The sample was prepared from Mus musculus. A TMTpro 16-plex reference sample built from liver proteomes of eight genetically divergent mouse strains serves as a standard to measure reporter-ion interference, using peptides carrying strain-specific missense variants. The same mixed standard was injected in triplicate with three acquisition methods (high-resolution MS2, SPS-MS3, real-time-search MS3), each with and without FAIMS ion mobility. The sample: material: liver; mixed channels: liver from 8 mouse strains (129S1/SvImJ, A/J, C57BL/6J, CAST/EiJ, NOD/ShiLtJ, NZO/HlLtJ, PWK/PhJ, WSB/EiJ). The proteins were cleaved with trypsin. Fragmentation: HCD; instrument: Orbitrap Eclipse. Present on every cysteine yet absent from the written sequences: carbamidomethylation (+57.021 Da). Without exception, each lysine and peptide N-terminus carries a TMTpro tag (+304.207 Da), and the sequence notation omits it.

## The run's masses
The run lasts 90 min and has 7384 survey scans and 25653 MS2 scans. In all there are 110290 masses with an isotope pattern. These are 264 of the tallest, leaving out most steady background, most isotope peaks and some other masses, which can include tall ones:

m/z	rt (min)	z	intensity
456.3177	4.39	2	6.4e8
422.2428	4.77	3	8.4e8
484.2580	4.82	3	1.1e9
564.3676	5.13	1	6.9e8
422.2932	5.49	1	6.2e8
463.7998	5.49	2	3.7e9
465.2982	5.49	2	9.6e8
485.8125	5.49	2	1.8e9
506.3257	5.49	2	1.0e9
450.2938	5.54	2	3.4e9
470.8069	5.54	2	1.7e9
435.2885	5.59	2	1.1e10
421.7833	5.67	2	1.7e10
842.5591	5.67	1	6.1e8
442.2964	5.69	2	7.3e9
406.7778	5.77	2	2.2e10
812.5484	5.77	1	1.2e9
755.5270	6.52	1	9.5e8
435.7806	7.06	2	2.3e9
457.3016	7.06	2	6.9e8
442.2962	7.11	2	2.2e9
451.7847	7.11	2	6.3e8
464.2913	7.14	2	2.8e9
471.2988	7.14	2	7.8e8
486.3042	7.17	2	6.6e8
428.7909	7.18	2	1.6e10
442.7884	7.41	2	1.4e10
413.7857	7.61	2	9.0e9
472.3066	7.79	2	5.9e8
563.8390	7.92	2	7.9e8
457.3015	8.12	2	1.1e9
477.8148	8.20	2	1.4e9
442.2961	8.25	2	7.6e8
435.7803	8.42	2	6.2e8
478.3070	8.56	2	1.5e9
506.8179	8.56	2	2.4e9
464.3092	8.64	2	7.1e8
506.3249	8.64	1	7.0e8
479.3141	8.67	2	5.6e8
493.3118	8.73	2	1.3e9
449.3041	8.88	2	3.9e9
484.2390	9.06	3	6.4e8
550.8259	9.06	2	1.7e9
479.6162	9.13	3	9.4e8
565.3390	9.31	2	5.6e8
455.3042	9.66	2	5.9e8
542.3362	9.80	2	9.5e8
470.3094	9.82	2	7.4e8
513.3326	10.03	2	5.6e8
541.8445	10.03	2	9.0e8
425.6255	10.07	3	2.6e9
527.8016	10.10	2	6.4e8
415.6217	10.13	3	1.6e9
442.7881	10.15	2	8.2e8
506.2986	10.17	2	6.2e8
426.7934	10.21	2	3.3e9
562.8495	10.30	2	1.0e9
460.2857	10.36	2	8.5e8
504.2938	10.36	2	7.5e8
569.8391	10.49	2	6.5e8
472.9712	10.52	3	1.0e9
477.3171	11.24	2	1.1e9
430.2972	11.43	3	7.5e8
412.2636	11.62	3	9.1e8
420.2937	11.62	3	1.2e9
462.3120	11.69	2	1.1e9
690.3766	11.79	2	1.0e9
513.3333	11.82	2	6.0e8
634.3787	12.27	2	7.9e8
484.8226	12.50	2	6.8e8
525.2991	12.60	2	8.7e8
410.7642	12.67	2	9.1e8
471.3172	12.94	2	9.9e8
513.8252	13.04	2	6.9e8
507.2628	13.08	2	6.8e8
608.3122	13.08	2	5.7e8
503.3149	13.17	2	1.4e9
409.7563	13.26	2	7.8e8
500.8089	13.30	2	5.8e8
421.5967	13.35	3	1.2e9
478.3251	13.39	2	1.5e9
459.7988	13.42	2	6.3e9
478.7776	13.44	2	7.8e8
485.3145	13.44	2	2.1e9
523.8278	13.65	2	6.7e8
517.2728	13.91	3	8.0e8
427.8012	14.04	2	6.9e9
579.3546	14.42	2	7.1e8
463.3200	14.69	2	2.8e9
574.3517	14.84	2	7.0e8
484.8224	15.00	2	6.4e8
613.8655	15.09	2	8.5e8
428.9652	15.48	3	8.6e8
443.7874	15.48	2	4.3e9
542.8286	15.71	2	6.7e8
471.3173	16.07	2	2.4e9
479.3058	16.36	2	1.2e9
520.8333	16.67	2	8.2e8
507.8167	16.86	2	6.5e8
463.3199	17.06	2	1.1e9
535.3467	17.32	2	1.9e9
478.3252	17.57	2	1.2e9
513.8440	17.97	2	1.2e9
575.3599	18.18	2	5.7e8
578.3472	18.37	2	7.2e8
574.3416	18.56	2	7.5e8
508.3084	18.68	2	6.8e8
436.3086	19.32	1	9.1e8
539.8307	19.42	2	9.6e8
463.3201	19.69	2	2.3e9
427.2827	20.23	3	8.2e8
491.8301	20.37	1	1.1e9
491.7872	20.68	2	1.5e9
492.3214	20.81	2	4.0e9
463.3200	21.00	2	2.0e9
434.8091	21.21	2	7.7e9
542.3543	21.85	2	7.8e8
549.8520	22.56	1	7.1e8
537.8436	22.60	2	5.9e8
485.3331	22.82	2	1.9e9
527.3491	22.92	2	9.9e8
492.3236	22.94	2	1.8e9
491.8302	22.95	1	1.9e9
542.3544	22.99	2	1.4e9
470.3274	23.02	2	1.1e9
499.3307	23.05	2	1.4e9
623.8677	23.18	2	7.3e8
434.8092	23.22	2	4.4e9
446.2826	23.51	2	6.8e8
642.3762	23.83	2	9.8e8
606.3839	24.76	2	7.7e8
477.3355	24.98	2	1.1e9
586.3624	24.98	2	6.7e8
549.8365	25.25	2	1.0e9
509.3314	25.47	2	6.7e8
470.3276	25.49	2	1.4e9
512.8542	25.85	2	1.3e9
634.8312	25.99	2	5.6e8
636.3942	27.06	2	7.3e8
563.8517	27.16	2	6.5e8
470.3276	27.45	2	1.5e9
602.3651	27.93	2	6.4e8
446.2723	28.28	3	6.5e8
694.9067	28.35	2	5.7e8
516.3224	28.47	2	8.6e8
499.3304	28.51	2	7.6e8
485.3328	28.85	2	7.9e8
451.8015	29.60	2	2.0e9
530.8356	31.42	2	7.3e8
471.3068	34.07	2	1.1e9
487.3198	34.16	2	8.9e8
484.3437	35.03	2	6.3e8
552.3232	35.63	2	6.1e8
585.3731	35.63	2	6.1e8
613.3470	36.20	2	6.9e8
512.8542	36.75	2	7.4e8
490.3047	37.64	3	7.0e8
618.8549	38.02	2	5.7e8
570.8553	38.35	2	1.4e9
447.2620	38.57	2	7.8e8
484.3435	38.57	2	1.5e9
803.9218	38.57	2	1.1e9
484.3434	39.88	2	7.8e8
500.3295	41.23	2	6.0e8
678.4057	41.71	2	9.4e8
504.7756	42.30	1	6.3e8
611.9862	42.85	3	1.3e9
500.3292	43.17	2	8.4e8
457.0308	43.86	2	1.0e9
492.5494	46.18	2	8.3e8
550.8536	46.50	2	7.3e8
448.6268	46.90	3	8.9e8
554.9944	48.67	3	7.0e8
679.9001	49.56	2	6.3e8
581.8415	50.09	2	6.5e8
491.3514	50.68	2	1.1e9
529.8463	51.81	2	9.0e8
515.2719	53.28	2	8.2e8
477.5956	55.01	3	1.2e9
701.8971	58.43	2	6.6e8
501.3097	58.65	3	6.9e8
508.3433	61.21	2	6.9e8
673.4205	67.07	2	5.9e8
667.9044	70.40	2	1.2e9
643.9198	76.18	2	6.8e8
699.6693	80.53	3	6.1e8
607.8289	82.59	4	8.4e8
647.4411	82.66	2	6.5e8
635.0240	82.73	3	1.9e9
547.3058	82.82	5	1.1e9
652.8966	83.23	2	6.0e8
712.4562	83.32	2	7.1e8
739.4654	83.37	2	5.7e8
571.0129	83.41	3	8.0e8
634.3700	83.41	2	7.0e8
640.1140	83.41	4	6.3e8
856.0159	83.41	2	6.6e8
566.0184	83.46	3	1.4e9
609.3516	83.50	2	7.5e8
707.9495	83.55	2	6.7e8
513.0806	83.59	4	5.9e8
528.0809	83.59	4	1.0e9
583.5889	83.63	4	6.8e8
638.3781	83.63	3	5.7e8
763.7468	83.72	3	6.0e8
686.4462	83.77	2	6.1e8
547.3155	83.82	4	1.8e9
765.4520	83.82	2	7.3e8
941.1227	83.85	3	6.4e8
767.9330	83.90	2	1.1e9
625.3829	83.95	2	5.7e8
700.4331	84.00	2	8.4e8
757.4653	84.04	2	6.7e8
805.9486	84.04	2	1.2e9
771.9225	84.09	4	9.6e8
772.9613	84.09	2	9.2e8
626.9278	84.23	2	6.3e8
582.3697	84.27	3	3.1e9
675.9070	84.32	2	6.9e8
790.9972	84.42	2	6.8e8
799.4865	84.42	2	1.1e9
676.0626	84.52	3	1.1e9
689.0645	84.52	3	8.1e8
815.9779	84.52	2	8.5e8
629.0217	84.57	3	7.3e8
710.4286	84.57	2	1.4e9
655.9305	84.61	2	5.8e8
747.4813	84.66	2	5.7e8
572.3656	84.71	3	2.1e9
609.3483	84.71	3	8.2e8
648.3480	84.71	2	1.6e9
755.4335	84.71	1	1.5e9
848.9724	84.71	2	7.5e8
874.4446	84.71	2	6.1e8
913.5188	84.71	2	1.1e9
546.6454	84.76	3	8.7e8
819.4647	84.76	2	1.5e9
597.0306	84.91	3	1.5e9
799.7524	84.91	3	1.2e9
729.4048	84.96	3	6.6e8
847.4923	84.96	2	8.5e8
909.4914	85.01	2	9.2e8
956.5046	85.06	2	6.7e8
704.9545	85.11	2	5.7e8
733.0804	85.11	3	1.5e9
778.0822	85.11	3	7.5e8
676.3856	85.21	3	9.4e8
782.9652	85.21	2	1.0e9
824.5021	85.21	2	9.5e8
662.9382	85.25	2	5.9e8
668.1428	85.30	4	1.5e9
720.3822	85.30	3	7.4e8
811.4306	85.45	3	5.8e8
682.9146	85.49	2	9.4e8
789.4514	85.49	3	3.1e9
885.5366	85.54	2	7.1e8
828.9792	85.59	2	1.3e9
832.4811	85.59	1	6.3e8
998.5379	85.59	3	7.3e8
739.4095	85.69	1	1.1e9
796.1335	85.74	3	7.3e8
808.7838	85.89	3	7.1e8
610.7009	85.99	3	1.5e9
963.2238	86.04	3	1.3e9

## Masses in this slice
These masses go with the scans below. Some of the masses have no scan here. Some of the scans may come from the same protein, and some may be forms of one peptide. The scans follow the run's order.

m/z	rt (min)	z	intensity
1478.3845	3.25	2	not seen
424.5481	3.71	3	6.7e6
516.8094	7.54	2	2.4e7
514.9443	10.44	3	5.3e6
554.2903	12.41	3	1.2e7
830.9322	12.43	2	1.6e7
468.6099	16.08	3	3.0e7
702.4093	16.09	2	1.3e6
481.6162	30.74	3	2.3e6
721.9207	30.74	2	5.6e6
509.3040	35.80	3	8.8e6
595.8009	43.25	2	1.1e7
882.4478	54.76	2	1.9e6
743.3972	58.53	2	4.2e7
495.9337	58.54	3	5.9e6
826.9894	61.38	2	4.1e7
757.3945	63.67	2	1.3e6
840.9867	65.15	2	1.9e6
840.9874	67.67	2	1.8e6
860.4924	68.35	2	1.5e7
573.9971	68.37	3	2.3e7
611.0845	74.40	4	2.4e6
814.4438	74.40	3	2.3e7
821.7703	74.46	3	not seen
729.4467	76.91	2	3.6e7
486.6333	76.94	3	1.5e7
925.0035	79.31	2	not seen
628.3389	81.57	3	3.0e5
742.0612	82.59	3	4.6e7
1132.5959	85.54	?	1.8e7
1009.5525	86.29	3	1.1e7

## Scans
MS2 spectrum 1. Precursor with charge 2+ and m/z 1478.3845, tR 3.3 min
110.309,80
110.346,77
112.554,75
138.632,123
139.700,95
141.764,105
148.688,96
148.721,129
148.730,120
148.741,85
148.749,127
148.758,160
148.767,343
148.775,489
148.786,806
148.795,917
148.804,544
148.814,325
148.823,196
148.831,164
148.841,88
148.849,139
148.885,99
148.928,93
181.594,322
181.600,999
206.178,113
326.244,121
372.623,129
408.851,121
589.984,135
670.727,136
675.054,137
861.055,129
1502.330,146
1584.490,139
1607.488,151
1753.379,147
Likeliest peptide: not identified

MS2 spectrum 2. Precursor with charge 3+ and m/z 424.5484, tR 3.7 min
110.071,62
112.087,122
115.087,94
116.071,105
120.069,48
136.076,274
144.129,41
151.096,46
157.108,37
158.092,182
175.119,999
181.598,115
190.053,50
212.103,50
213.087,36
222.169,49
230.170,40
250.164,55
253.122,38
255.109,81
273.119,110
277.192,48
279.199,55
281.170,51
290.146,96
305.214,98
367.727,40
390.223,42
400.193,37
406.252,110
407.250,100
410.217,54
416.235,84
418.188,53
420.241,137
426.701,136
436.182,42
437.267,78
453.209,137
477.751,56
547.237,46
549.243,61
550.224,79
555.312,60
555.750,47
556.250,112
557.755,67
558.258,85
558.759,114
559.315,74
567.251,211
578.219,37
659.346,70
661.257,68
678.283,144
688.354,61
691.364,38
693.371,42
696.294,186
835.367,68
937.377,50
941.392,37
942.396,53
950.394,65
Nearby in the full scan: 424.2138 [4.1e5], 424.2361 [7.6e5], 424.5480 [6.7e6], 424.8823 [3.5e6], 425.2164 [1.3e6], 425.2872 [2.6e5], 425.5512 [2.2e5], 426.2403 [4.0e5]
Likeliest peptide: DRENYDR - 98%
Source protein: Probable ATP-dependent RNA helicase DDX5 (Ddx5, Q61656)
Annotation: imm. R-NH3 = 112.09, imm. Y = 136.08, y1-H2O = 157.11, y1-NH3 = 158.09, y1 = 175.12, y2-NH3 = 273.12, y2 = 290.15, intact tag = 305.21, int(REN) = 400.19, b4^2+ = 410.22, y6-NH3^2+ = 418.19, b1 = 420.24, y6^2+ = 426.70, y3-NH3 = 436.18, y3 = 453.21, y4-H2O = 549.24, y4-NH3 = 550.22, b2-NH3 = 559.32, y4 = 567.25, y5-H2O = 678.28, b3-NH3 = 688.35, y5 = 696.29, y6-NH3 = 835.37

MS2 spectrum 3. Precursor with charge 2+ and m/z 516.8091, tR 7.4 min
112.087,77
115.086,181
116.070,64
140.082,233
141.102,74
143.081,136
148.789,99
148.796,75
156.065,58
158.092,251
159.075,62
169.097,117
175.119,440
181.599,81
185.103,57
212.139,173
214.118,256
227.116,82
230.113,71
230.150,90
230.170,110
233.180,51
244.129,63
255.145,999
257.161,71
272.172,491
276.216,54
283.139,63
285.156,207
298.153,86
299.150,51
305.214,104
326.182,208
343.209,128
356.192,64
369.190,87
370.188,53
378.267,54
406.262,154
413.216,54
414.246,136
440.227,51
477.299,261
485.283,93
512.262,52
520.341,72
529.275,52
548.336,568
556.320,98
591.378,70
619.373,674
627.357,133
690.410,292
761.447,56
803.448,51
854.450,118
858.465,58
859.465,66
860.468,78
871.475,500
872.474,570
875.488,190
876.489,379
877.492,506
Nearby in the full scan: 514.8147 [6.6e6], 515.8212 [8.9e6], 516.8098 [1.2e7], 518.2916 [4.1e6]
Likeliest peptide: TAAAAAPR - 99%
Source protein: Succinate dehydrogenase [ubiquinone] iron-sulfur subunit, mitochondrial (Sdhb, Q9CQA3)
Annotation: imm. R-NH3 = 112.09, int(AA-CO) = 115.09, int(AP-CO) = 141.10, int(AA) = 143.08, y1-NH3 = 158.09, int(AP) = 169.10, y1 = 175.12, int(AAA) = 214.12, y2-NH3 = 255.15, y2 = 272.17, int(AAAA) = 285.16, intact tag = 305.21, y3-NH3 = 326.18, y3 = 343.21, a1 = 378.27, b1 = 406.26, y4 = 414.25, b2 = 477.30, y5 = 485.28, a3 = 520.34, b3 = 548.34, y6 = 556.32, a4 = 591.38, b4 = 619.37, y7 = 627.36, b5 = 690.41, b6 = 761.45

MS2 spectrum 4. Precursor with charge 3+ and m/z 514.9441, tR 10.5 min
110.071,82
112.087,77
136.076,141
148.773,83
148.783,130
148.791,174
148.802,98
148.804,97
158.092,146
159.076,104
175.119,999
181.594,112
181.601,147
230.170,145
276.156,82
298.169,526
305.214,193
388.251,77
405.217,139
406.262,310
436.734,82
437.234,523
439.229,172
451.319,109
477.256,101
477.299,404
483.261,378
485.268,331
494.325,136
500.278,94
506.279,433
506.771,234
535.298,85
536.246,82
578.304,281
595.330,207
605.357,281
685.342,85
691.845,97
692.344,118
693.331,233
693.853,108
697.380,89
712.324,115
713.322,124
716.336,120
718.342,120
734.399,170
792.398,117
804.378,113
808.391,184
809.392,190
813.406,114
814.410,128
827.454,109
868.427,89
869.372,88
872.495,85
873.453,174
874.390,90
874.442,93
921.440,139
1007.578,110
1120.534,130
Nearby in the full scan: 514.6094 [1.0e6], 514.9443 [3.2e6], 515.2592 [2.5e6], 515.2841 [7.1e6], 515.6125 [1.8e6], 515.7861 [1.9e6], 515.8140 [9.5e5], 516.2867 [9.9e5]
Likeliest peptide: TAQEVDTYRR - 99%
Source protein: Probable ATP-dependent RNA helicase DDX5 (Ddx5, Q61656)
Annotation: imm. R-NH3 = 112.09, imm. Y = 136.08, y1-NH3 = 158.09, y1 = 175.12, y4^2+ = 298.17, intact tag = 305.21, y6^2+ = 405.22, b1 = 406.26, y3-NH3 = 477.26, b2 = 477.30, int(DTYR) = 536.25, y4-NH3 = 578.30, y4 = 595.33, b3 = 605.36, y5-H2O = 692.34, y5-NH3 = 693.33, b4 = 734.40, y6-NH3 = 792.40, y7-NH3 = 921.44, y9-NH3 = 1120.53

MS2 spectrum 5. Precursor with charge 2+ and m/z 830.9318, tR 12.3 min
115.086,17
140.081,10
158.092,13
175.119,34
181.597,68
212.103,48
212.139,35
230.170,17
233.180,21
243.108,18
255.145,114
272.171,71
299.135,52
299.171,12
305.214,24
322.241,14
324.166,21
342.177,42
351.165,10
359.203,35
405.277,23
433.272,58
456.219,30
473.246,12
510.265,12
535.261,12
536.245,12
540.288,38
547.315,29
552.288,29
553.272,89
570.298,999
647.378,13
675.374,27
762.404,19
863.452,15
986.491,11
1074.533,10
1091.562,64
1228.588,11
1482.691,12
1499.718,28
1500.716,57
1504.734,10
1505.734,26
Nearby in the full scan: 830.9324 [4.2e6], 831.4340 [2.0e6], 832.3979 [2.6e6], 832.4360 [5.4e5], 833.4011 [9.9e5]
Likeliest peptide: QNQSTLDPNSPR - 99%
Source protein: Cytochrome P450 2A12 (Cyp2a12, P56593)
Annotation: y1-NH3 = 158.09, y1 = 175.12, int(PN) = 212.10, int(NQ) = 243.11, y2-NH3 = 255.15, y2 = 272.17, int(PNS) = 299.14, intact tag = 305.21, y3-NH3 = 342.18, y3 = 359.20, a1 = 405.28, b1 = 433.27, y4-NH3 = 456.22, y4 = 473.25, b2 = 547.32, y5-H2O = 552.29, y5-NH3 = 553.27, y5 = 570.30, a3 = 647.38, b3 = 675.37, b4 = 762.40, b5 = 863.45, y9 = 986.49, b7-NH3 = 1074.53, b7 = 1091.56, y11 = 1228.59

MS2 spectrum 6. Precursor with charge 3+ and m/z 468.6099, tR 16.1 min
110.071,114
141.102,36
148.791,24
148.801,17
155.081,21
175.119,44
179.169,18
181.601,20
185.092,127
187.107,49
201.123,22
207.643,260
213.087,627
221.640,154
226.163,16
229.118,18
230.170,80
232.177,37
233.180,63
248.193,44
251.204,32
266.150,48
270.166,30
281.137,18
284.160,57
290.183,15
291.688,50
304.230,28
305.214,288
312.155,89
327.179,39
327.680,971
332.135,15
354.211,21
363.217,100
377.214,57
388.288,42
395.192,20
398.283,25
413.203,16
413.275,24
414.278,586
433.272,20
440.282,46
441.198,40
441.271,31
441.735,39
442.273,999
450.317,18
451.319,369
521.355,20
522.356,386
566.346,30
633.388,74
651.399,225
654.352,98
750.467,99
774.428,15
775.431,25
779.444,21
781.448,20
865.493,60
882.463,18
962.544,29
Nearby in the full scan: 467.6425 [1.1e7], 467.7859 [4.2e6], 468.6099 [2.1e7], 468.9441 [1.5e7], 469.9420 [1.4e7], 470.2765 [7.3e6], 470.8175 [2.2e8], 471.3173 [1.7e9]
Likeliest peptide: HPDVEAK - 99%
Source protein: Cytochrome P450 2A12 (Cyp2a12, P56593)
Annotation: imm. H = 110.07, int(PD-CO) = 185.09, int(VE-CO) = 201.12, int(PD) = 213.09, b1^2+ = 221.64, y1^2+ = 226.16, int(VE) = 229.12, b2^2+ = 270.17, intact tag = 305.21, int(PDV) = 312.16, b3^2+ = 327.68, b4^2+ = 377.21, a1 = 414.28, int(PDVE) = 441.20, b5^2+ = 441.74, b1 = 442.27, y1 = 451.32, y2 = 522.36, y3-H2O = 633.39, y3 = 651.40, b3 = 654.35, y4 = 750.47, y5 = 865.49, b5 = 882.46, y6 = 962.54

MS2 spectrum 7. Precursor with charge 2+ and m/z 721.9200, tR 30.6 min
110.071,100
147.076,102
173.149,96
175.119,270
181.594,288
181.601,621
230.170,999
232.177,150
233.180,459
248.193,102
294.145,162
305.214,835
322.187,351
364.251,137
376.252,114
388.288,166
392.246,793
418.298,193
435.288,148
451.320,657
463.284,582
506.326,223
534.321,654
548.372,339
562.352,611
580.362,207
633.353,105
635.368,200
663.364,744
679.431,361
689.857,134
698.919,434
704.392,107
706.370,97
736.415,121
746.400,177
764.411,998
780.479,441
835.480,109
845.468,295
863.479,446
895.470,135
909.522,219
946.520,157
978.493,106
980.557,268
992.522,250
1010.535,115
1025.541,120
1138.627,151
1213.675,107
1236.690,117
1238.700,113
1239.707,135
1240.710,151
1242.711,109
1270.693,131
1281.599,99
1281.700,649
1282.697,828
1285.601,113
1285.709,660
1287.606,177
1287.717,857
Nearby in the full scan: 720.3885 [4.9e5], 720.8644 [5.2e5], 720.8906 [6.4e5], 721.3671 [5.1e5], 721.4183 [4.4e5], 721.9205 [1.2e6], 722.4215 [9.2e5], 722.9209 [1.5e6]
Likeliest peptide: SAAETVT(+27.99)K - 90%
Source protein: 10 kDa heat shock protein, mitochondrial (Hspe1, Q64433)
Annotation: intact tag = 305.21, a1 = 364.25, b1 = 392.25, a2 = 435.29, y1 = 451.32, b2 = 463.28, a3 = 506.33, b3 = 534.32, y2-H2O = 562.35, y2 = 580.36, a4 = 635.37, b4 = 663.36, y3 = 679.43, a5 = 736.42, b5-H2O = 746.40, b5 = 764.41, y4 = 780.48, a6 = 835.48, b6-H2O = 845.47, b6 = 863.48, y5 = 909.52, y6 = 980.56, b7 = 992.52

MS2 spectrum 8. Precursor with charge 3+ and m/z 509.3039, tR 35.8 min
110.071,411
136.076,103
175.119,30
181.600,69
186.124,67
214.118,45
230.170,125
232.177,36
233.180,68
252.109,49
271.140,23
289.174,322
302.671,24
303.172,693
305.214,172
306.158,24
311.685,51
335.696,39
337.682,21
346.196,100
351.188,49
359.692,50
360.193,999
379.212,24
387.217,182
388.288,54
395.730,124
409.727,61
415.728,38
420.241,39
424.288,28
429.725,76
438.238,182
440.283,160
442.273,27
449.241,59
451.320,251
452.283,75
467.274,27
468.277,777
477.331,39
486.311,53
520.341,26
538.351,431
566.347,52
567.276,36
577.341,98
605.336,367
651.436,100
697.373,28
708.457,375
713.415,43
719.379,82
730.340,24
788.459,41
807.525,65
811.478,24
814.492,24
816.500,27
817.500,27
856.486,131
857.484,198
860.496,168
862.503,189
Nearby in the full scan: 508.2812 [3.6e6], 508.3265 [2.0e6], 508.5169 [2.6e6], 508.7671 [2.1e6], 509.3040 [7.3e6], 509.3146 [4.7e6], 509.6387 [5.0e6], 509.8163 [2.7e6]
Likeliest peptide: YHNVGLSK - 99%
Source protein: Heterogeneous nuclear ribonucleoprotein D0 (Hnrnpd, Q60668)
Annotation: imm. H = 110.07, imm. Y = 136.08, int(NV-CO) = 186.12, int(NV) = 214.12, int(HN) = 252.11, int(NVG) = 271.14, b2^2+ = 303.17, intact tag = 305.21, b3-H2O^2+ = 351.19, b3^2+ = 360.19, b4^2+ = 409.73, b5-NH3^2+ = 429.73, b5^2+ = 438.24, a1 = 440.28, y1 = 451.32, y6-H2O^2+ = 452.28, b1 = 468.28, y2-H2O = 520.34, y2 = 538.35, a2 = 577.34, b2 = 605.34, y3 = 651.44, y4 = 708.46, b3 = 719.38, y5 = 807.53

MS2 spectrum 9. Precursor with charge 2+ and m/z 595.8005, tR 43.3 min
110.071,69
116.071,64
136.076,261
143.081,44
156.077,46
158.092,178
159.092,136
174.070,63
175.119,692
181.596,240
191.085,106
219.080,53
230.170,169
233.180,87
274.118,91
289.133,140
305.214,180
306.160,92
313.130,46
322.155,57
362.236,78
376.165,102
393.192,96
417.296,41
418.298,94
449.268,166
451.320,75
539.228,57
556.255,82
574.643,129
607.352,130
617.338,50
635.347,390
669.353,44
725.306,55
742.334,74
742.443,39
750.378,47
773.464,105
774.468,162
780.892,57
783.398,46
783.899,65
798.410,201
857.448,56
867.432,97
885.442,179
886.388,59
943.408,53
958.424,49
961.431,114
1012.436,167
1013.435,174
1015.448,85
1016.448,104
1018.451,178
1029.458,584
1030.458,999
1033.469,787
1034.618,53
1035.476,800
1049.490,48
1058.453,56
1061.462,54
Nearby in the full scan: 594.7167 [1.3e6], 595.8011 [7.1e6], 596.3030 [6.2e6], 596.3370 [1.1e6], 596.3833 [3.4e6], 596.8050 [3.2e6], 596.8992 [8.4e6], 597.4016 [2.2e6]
Likeliest peptide: GSWYSMR - 99%
Source protein: Fibrinogen beta chain (Fgb, Q8K0E8)
Annotation: imm. Y = 136.08, y1-NH3 = 158.09, imm. W = 159.09, y1 = 175.12, y2-NH3 = 289.13, intact tag = 305.21, y2 = 306.16, b1 = 362.24, y3-NH3 = 376.17, y3 = 393.19, b2 = 449.27, y4-NH3 = 539.23, y4 = 556.26, a3 = 607.35, b3-H2O = 617.34, b3 = 635.35, y5-NH3 = 725.31, y5 = 742.33, b4 = 798.41, a5 = 857.45, b5-H2O = 867.43, b5 = 885.44

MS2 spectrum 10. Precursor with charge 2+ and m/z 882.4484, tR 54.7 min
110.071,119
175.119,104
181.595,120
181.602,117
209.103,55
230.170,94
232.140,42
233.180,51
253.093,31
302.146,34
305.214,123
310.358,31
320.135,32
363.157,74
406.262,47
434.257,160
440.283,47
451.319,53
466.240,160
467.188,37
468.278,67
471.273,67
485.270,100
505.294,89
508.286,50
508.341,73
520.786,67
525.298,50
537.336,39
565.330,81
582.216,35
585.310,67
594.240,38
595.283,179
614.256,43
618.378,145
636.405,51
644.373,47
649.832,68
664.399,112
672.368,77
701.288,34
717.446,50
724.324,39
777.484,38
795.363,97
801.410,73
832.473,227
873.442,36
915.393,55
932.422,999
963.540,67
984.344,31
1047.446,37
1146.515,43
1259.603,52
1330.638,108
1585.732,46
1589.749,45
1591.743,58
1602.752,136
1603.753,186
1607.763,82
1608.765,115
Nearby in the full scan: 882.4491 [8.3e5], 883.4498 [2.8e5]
Likeliest peptide: EALVDHAEEFSGR - 99%
Source protein: Cytochrome P450 2A12 (Cyp2a12, P56593)
Annotation: imm. H = 110.07, y1 = 175.12, int(HA) = 209.10, y2 = 232.14, int(DH) = 253.09, y3-NH3 = 302.15, intact tag = 305.21, a1 = 406.26, b1 = 434.26, y4 = 466.24, int(HAEE) = 467.19, b6^2+ = 485.27, b2 = 505.29, b7^2+ = 520.79, b8^2+ = 585.31, y5 = 595.28, b3 = 618.38, b9^2+ = 649.83, b4 = 717.45, y6 = 724.32, y7 = 795.36, b5 = 832.47, precursor-H2O^2+ = 873.44, y8-NH3 = 915.39, y8 = 932.42, y9 = 1047.45, y10 = 1146.52, y11 = 1259.60, y12 = 1330.64

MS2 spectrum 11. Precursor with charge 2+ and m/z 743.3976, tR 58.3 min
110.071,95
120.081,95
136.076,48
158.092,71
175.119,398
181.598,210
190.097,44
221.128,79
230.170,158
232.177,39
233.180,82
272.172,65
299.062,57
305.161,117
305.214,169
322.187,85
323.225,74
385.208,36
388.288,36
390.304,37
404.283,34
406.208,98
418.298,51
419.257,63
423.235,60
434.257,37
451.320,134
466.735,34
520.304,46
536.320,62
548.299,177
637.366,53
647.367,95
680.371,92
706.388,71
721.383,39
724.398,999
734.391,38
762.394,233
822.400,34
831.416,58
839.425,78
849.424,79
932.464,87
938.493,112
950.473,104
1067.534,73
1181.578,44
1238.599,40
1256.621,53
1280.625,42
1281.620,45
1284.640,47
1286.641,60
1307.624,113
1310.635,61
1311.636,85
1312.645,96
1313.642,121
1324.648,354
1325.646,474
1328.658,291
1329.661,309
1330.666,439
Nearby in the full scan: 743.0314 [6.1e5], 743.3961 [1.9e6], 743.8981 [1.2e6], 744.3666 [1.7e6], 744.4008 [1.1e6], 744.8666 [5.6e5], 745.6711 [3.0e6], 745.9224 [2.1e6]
Likeliest peptide: NEVDSTLTFR - 99%
Source protein: Succinate dehydrogenase [ubiquinone] iron-sulfur subunit, mitochondrial (Sdhb, Q9CQA3)
Annotation: imm. F = 120.08, y1-NH3 = 158.09, y1 = 175.12, y2-NH3 = 305.16, intact tag = 305.21, y2 = 322.19, y3-NH3 = 406.21, b1 = 419.26, y3 = 423.24, a2 = 520.30, y4 = 536.32, b2 = 548.30, y5 = 637.37, b3 = 647.37, y6-H2O = 706.39, y6 = 724.40, precursor-H2O^2+ = 734.39, b4 = 762.39, y7-NH3 = 822.40, b5-H2O = 831.42, y7 = 839.43, b5 = 849.42, b6-H2O = 932.46, y8 = 938.49, b6 = 950.47, y9 = 1067.53

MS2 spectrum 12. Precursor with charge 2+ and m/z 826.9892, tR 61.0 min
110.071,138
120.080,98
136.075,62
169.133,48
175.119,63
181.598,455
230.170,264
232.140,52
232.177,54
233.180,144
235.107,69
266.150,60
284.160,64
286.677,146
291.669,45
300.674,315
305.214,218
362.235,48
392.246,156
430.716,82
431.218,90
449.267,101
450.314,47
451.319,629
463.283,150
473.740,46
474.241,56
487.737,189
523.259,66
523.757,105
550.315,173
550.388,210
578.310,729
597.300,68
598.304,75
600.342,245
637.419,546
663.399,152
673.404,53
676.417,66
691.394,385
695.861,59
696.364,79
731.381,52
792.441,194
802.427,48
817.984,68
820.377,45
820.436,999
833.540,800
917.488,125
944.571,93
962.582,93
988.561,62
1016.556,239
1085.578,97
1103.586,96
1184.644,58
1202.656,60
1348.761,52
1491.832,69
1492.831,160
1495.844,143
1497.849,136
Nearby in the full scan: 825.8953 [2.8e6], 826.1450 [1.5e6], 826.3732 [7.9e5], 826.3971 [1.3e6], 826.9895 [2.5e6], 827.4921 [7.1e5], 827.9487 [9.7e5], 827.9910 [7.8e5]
Likeliest peptide: SGEIEPVSVK - 99%
Source protein: 10 kDa heat shock protein, mitochondrial (Hspe1, Q64433)
Annotation: int(PVS-H2O) = 266.15, int(PVS) = 284.16, intact tag = 305.21, b1 = 392.25, b2 = 449.27, y1 = 451.32, a3 = 550.32, y2 = 550.39, b3 = 578.31, y3 = 637.42, a4 = 663.40, b4 = 691.39, a5 = 792.44, b5-H2O = 802.43, precursor-H2O^2+ = 817.98, b5 = 820.44, y5 = 833.54, b6 = 917.49, y6-H2O = 944.57, y6 = 962.58, a7 = 988.56, b7 = 1016.56, b8-H2O = 1085.58, b8 = 1103.59, b9-H2O = 1184.64, b9 = 1202.66

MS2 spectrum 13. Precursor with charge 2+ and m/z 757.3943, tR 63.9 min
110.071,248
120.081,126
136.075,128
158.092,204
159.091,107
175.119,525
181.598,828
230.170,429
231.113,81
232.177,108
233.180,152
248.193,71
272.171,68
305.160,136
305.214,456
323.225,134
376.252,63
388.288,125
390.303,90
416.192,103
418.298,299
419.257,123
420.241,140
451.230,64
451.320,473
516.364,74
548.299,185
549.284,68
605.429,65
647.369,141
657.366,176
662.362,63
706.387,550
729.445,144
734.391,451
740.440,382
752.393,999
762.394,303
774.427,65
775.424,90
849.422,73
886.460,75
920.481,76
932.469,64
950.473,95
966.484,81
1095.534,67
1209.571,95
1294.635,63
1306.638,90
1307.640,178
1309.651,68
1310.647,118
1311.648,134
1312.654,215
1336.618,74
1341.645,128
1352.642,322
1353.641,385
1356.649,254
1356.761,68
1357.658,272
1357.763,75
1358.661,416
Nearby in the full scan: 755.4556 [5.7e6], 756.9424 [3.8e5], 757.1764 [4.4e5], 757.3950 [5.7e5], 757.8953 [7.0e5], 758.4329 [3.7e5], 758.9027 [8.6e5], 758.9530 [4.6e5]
Relative to scan 11, this peptide measures about 27.99 Da heavier. The peaks in common include scan 11's b1, b2, b3, b4, b5, b6 and y1. Shifted by that mass: that scan's y3 to 451.23, y6 to 752.39, y8 to 966.48, y9 to 1095.53.
Likeliest peptide: NEVDSTLT(+27.99)FR - 90%
Source protein: Succinate dehydrogenase [ubiquinone] iron-sulfur subunit, mitochondrial (Sdhb, Q9CQA3)
Annotation: imm. F = 120.08, y1-NH3 = 158.09, y1 = 175.12, y2-NH3 = 305.16, intact tag = 305.21, b1 = 419.26, y3 = 451.23, b2 = 548.30, b3 = 647.37, y6 = 752.39, b4 = 762.39, b5 = 849.42, b6-H2O = 932.47, b6 = 950.47, y8 = 966.48, y9 = 1095.53

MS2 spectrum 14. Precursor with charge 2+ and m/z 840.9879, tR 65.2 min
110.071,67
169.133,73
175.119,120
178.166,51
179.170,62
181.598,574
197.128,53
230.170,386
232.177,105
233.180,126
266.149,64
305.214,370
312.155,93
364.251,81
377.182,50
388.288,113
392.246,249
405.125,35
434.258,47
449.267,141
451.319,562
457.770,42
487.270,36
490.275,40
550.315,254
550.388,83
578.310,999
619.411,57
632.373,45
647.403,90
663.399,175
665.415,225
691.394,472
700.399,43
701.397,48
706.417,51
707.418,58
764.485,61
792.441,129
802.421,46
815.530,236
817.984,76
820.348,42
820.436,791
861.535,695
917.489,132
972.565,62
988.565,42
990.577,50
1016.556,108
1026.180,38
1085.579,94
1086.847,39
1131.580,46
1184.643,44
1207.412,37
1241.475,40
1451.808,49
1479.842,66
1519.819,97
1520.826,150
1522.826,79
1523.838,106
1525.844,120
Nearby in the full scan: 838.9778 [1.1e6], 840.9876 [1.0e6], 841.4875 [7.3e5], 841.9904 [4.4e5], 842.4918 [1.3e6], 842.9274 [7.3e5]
Relative to scan 12, this peptide measures about 28.00 Da heavier. Shared peaks include that scan's b2, b3, b4, b5, b6, b7, y1 and y2. Moved by the same mass: that scan's b8 to 1131.58, y3 to 665.42, y5 to 861.54, y6 to 990.58.
Likeliest peptide: SGEIEPVS(+27.99)VK - 90%
Source protein: 10 kDa heat shock protein, mitochondrial (Hspe1, Q64433)
Annotation: int(PV-CO) = 169.13, int(PV) = 197.13, intact tag = 305.21, int(PVS(+27.99)) = 312.16, a1 = 364.25, b1 = 392.25, b2 = 449.27, y1 = 451.32, a3 = 550.32, y2 = 550.39, b3 = 578.31, y3-H2O = 647.40, a4 = 663.40, y3 = 665.42, b4 = 691.39, y4 = 764.49, a5 = 792.44, b5-H2O = 802.42, b5 = 820.44, y5 = 861.54, b6 = 917.49, y6-H2O = 972.57, a7 = 988.57, y6 = 990.58, b7 = 1016.56, b8 = 1131.58

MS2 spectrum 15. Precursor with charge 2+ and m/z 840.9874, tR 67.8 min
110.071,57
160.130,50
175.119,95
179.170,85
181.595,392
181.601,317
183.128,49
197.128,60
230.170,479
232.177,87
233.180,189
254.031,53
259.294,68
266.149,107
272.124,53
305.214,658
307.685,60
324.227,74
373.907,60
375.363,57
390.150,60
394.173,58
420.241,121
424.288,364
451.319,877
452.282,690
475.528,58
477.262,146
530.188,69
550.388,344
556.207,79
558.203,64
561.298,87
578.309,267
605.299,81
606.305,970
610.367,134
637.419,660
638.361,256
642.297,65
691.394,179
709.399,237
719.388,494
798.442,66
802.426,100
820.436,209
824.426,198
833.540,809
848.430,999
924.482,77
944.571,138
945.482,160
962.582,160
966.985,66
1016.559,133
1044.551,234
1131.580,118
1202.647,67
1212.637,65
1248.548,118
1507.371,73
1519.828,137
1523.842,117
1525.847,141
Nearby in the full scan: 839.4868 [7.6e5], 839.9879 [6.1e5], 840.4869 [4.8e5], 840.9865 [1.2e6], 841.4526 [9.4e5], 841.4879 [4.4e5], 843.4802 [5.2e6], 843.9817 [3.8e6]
Same precursor as scan 14, but 3 min later. A modification may sit on another residue here, which would move the fragments between the two sites. Shared peaks include that scan's b8, y1 and y2.
Likeliest peptide: S(+27.99)GEIEPVSVK - 90%
Source protein: 10 kDa heat shock protein, mitochondrial (Hspe1, Q64433)
Annotation: int(PV) = 197.13, intact tag = 305.21, b1 = 420.24, y1 = 451.32, b2 = 477.26, y2 = 550.39, a3 = 578.31, b3 = 606.31, y3 = 637.42, a4 = 691.39, b4 = 719.39, a5 = 820.44, y5 = 833.54, b5 = 848.43, y6-H2O = 944.57, b6 = 945.48, y6 = 962.58, a7 = 1016.56, b7 = 1044.55, b8 = 1131.58, b9-H2O = 1212.64

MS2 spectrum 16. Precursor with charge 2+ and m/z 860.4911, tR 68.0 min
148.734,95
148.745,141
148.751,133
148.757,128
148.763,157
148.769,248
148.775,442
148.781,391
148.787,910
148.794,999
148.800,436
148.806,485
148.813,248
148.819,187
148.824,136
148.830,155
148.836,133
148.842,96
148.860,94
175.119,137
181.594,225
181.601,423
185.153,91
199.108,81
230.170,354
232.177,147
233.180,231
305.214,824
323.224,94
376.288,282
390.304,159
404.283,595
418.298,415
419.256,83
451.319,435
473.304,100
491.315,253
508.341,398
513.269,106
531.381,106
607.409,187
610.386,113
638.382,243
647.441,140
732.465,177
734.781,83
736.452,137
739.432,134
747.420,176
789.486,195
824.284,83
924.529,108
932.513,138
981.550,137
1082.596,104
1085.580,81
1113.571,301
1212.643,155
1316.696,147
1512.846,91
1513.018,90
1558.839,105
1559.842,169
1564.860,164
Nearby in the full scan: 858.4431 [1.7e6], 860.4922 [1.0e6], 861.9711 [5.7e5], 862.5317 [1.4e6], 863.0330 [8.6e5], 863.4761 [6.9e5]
Likeliest peptide: VSFTGSTEVGK - 99%
Source protein: Aldehyde dehydrogenase, cytosolic 1 (Aldh1a7, O35945)
Annotation: intact tag = 305.21, a1 = 376.29, b1 = 404.28, y5^2+ = 419.26, y1 = 451.32, b2-H2O = 473.30, b2 = 491.32, y2 = 508.34, y3 = 607.41, a3 = 610.39, b3 = 638.38, y4 = 736.45, b4 = 739.43, y6 = 924.53, y7 = 981.55, y8 = 1082.60, a8 = 1085.58, b8 = 1113.57, b9 = 1212.64, y10 = 1316.70

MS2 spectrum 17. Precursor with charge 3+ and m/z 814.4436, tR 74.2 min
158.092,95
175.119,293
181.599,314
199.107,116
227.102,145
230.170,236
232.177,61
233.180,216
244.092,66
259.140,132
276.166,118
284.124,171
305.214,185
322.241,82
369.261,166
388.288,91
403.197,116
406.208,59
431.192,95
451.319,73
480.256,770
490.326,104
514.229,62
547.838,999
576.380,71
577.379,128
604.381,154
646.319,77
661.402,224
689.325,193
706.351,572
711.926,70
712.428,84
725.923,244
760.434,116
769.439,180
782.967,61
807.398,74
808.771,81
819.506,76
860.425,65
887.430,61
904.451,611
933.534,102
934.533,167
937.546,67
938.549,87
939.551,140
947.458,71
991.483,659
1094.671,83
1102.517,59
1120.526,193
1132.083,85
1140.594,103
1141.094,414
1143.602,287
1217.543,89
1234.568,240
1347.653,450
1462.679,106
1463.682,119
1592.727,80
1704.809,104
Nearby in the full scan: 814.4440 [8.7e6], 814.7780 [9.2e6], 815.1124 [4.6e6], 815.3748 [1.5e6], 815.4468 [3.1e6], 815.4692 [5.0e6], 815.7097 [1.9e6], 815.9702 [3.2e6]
Likeliest peptide: KLEDINESPTPEGFTR - 99%
Source protein: Cytochrome P450 2A12 (Cyp2a12, P56593)
Annotation: y1-NH3 = 158.09, y1 = 175.12, int(PT) = 199.11, int(PE) = 227.10, int(NE) = 244.09, y2-NH3 = 259.14, y2 = 276.17, int(PEG) = 284.12, intact tag = 305.21, b1^2+ = 369.26, y3-NH3 = 406.21, int(PEGF) = 431.19, y4 = 480.26, b3^2+ = 490.33, b4^2+ = 547.84, b5^2+ = 604.38, b6^2+ = 661.40, y6-NH3 = 689.33, y6 = 706.35, b7^2+ = 725.92, b8-H2O^2+ = 760.43, b8^2+ = 769.44, y7 = 807.40, precursor-NH3^3+ = 808.77, y8-NH3 = 887.43, y8 = 904.45, y9 = 991.48, b4 = 1094.67, y10-H2O = 1102.52, y10 = 1120.53, y11-NH3 = 1217.54, y11 = 1234.57, y12 = 1347.65, y13 = 1462.68, y13 isotope = 1463.68, y15 = 1704.81

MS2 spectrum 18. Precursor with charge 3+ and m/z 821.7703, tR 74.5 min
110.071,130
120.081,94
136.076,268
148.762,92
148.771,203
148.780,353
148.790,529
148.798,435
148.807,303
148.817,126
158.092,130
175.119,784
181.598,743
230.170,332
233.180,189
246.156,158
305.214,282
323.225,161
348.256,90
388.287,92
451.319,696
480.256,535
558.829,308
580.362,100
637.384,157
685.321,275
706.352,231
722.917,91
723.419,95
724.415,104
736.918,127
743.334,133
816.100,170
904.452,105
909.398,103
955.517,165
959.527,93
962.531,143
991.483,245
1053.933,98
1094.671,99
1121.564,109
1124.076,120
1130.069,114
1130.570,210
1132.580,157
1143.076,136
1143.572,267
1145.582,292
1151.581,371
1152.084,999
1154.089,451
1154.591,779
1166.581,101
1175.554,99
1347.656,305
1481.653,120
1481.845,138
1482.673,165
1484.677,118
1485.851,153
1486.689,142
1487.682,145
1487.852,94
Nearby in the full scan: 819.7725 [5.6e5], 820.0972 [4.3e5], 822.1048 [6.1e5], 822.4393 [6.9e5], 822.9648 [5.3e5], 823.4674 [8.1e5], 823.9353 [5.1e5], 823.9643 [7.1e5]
Likeliest peptide: KLEDINESPTPEGFTR and a sodium ion in place of a proton (+21.982 Da), position not fixed by the fragments - 40%; else something else - 60%
Source protein: Cytochrome P450 2A12 (Cyp2a12, P56593), if the peptide is right
Annotation: imm. F = 120.08, y1-NH3 = 158.09, y1 = 175.12, intact tag = 305.21, y4 = 480.26, b4^2+ = 558.83, y6 = 706.35, b7^2+ = 736.92, precursor-NH3^3+ = 816.10, y8 = 904.45, y9 = 991.48, y12 = 1347.66

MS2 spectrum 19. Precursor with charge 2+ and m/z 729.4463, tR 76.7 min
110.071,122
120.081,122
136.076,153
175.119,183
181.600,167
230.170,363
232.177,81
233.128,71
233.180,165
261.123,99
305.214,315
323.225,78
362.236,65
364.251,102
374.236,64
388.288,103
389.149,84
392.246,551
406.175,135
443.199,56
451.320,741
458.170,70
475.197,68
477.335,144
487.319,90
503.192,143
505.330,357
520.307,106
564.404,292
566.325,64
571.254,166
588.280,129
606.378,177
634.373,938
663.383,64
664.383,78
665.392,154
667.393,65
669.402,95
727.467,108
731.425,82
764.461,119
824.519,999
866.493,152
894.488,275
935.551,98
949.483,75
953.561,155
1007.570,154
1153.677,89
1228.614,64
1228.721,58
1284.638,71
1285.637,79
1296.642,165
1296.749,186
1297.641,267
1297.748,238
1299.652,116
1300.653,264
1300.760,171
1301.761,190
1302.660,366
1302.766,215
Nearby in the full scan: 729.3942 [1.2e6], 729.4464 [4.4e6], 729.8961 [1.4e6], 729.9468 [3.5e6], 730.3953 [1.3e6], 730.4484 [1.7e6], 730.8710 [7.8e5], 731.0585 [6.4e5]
Likeliest peptide: SIEPYLK - 99%
Source protein: Succinate dehydrogenase [ubiquinone] iron-sulfur subunit, mitochondrial (Sdhb, Q9CQA3)
Annotation: imm. Y = 136.08, int(PY-CO) = 233.13, int(PY) = 261.12, intact tag = 305.21, a1 = 364.25, b1 = 392.25, y1 = 451.32, a2 = 477.34, b2-H2O = 487.32, b2 = 505.33, y2 = 564.40, a3 = 606.38, b3 = 634.37, y3 = 727.47, b4 = 731.43, y4 = 824.52, a5 = 866.49, b5 = 894.49, y5-H2O = 935.55, y5 = 953.56, b6 = 1007.57

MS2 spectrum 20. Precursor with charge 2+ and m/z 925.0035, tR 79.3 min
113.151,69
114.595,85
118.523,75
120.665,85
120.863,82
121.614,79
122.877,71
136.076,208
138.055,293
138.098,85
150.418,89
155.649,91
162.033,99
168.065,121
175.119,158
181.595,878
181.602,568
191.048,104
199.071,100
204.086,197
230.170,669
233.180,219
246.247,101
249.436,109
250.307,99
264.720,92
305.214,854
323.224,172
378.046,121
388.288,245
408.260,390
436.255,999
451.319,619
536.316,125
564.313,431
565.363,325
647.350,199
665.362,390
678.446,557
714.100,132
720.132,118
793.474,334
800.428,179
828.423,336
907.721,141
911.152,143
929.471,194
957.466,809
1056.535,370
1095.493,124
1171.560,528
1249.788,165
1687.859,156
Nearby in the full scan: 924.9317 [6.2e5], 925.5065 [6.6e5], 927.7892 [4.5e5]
Likeliest peptide: MQTYEVDLNK - 99%
Source protein: Succinate dehydrogenase [ubiquinone] iron-sulfur subunit, mitochondrial (Sdhb, Q9CQA3)
Annotation: imm. Y = 136.08, intact tag = 305.21, a1 = 408.26, b1 = 436.26, y1 = 451.32, a2 = 536.32, b2 = 564.31, y2 = 565.36, b3-H2O = 647.35, b3 = 665.36, y3 = 678.45, y4 = 793.47, a4 = 800.43, b4 = 828.42, a5 = 929.47, b5 = 957.47, b6 = 1056.54, b7 = 1171.56

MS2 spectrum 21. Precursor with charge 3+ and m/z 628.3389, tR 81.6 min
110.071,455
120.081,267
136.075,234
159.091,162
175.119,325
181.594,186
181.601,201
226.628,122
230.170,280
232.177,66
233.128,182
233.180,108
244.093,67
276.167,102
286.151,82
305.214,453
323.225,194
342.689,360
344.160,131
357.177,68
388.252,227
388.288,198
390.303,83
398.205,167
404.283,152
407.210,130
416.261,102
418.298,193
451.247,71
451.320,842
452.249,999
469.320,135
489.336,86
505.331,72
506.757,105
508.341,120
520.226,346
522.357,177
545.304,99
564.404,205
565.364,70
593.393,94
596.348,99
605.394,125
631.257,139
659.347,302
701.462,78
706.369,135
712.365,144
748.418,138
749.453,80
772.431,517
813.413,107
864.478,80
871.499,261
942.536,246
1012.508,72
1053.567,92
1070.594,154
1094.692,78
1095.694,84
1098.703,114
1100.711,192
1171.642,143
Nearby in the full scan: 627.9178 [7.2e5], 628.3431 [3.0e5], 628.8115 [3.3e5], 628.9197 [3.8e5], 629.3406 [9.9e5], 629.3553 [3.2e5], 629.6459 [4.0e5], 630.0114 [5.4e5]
Likeliest peptide: M(+15.99)PYTQAVINEIQR - 99%
Source protein: Cytochrome P450 2A12 (Cyp2a12, P56593)
Annotation: imm. Y = 136.08, y1 = 175.12, y2-NH3 = 286.15, intact tag = 305.21, int(INE) = 357.18, y3 = 416.26, b1 = 452.25, y4 = 545.30, y5 = 659.35, b3 = 712.37, y6 = 772.43, b4 = 813.41, y7 = 871.50, y8 = 942.54, b6 = 1012.51, y9-NH3 = 1053.57, y9 = 1070.59, y10 = 1171.64

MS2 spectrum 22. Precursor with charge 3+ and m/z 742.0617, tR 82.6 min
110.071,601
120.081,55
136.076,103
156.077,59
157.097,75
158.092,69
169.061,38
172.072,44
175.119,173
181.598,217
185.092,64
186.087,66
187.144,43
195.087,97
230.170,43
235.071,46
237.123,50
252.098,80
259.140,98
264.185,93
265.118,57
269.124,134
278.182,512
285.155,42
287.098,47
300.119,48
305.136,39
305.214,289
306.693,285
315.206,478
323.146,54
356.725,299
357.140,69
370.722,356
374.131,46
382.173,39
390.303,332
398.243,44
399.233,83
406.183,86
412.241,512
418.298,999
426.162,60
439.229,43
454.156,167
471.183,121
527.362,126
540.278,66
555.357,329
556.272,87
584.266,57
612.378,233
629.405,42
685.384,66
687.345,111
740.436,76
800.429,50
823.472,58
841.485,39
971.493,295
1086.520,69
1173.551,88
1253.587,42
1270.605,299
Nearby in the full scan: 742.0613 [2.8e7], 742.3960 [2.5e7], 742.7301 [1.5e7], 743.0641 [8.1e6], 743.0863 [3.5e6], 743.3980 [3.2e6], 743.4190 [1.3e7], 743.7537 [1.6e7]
Likeliest peptide: IHGQTIPSDGNIFTYTR - 99%
Source protein: Aldehyde dehydrogenase, cytosolic 1 (Aldh1a7, O35945)
Annotation: imm. H = 110.07, imm. F = 120.08, imm. Y = 136.08, int(PS-CO) = 157.10, y1-NH3 = 158.09, int(GN) = 172.07, y1 = 175.12, int(PS) = 185.09, int(GQ) = 186.09, int(HG) = 195.09, int(TY-CO) = 237.12, y2-NH3 = 259.14, int(TY) = 265.12, b2^2+ = 278.18, int(GNI) = 285.16, int(DGN) = 287.10, int(PSD) = 300.12, intact tag = 305.21, b3^2+ = 306.69, int(HGQ) = 323.15, int(PSDG) = 357.14, b4^2+ = 370.72, int(SDGN) = 374.13, a1 = 390.30, b5-H2O^2+ = 412.24, b1 = 418.30, y3 = 439.23, int(PSDGN) = 471.18, a2 = 527.36, y4 = 540.28, b2 = 555.36, int(PSDGNI) = 584.27, b3 = 612.38, y5 = 687.35, b4 = 740.44, y6 = 800.43, b5-H2O = 823.47, b5 = 841.49, y8 = 971.49, y9 = 1086.52, y10 = 1173.55, y11-NH3 = 1253.59, y11 = 1270.61

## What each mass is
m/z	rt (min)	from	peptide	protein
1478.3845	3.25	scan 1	unknown	-
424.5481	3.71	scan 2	DRENYDR	Ddx5
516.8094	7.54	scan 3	TAAAAAPR	Sdhb
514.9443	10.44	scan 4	TAQEVDTYRR	Ddx5
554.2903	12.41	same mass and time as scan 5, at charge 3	QNQSTLDPNSPR	Cyp2a12
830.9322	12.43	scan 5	QNQSTLDPNSPR	Cyp2a12
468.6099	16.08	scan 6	HPDVEAK	Cyp2a12
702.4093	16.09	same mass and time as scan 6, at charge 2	HPDVEAK	Cyp2a12
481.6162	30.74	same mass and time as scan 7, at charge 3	SAAETVT(+27.99)K	Hspe1
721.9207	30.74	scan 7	SAAETVT(+27.99)K	Hspe1
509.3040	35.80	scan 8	YHNVGLSK	Hnrnpd
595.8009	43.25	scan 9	GSWYSMR	Fgb
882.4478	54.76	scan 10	EALVDHAEEFSGR	Cyp2a12
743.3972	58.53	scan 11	NEVDSTLTFR	Sdhb
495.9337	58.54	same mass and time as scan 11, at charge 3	NEVDSTLTFR	Sdhb
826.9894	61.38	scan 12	SGEIEPVSVK	Hspe1
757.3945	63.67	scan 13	NEVDSTLT(+27.99)FR	Sdhb
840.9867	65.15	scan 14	SGEIEPVS(+27.99)VK	Hspe1
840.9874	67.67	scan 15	S(+27.99)GEIEPVSVK	Hspe1
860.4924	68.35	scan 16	VSFTGSTEVGK	Aldh1a7
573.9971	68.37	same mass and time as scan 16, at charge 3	VSFTGSTEVGK	Aldh1a7
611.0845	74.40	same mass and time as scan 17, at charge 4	KLEDINESPTPEGFTR	Cyp2a12
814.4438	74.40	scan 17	KLEDINESPTPEGFTR	Cyp2a12
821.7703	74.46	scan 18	KLEDINESPTPEGFTR, carrying a sodium ion in place of a proton (+21.982 Da) at an undetermined site (only a guess)	Cyp2a12, if the peptide is right
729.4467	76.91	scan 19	SIEPYLK	Sdhb
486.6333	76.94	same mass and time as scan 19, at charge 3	SIEPYLK	Sdhb
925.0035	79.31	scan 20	MQTYEVDLNK	Sdhb
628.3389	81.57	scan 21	M(+15.99)PYTQAVINEIQR	Cyp2a12
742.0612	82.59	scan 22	IHGQTIPSDGNIFTYTR	Aldh1a7
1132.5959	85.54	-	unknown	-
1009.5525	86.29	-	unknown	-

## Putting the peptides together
- Scans 2 and 4: 2 peptides of Probable ATP-dependent RNA helicase DDX5 (Ddx5, Q61656). These scans cover residues 69-78 and 510-516 of its 614 residues.
- Scans 3, 11, 13, 19 and 20: 4 peptides of Succinate dehydrogenase [ubiquinone] iron-sulfur subunit, mitochondrial (Sdhb, Q9CQA3). These scans cover residues 33-40, 60-69, 83-92 and 154-160 of its 282 residues.
- Scans 5, 6, 10, 17 and 21: 5 peptides of Cytochrome P450 2A12 (Cyp2a12, P56593). These scans cover residues 88-100, 253-264, 318-324, 347-359 and 465-480 of its 492 residues. Scan 18 may belong here too.
- Scans 7, 12, 14 and 15: 2 peptides of 10 kDa heat shock protein, mitochondrial (Hspe1, Q64433). These scans cover residues 21-28 and 57-66 of its 102 residues.
- Scans 16 and 22: 2 peptides of Aldehyde dehydrogenase, cytosolic 1 (Aldh1a7, O35945). These scans cover residues 140-156 and 242-252 of its 501 residues.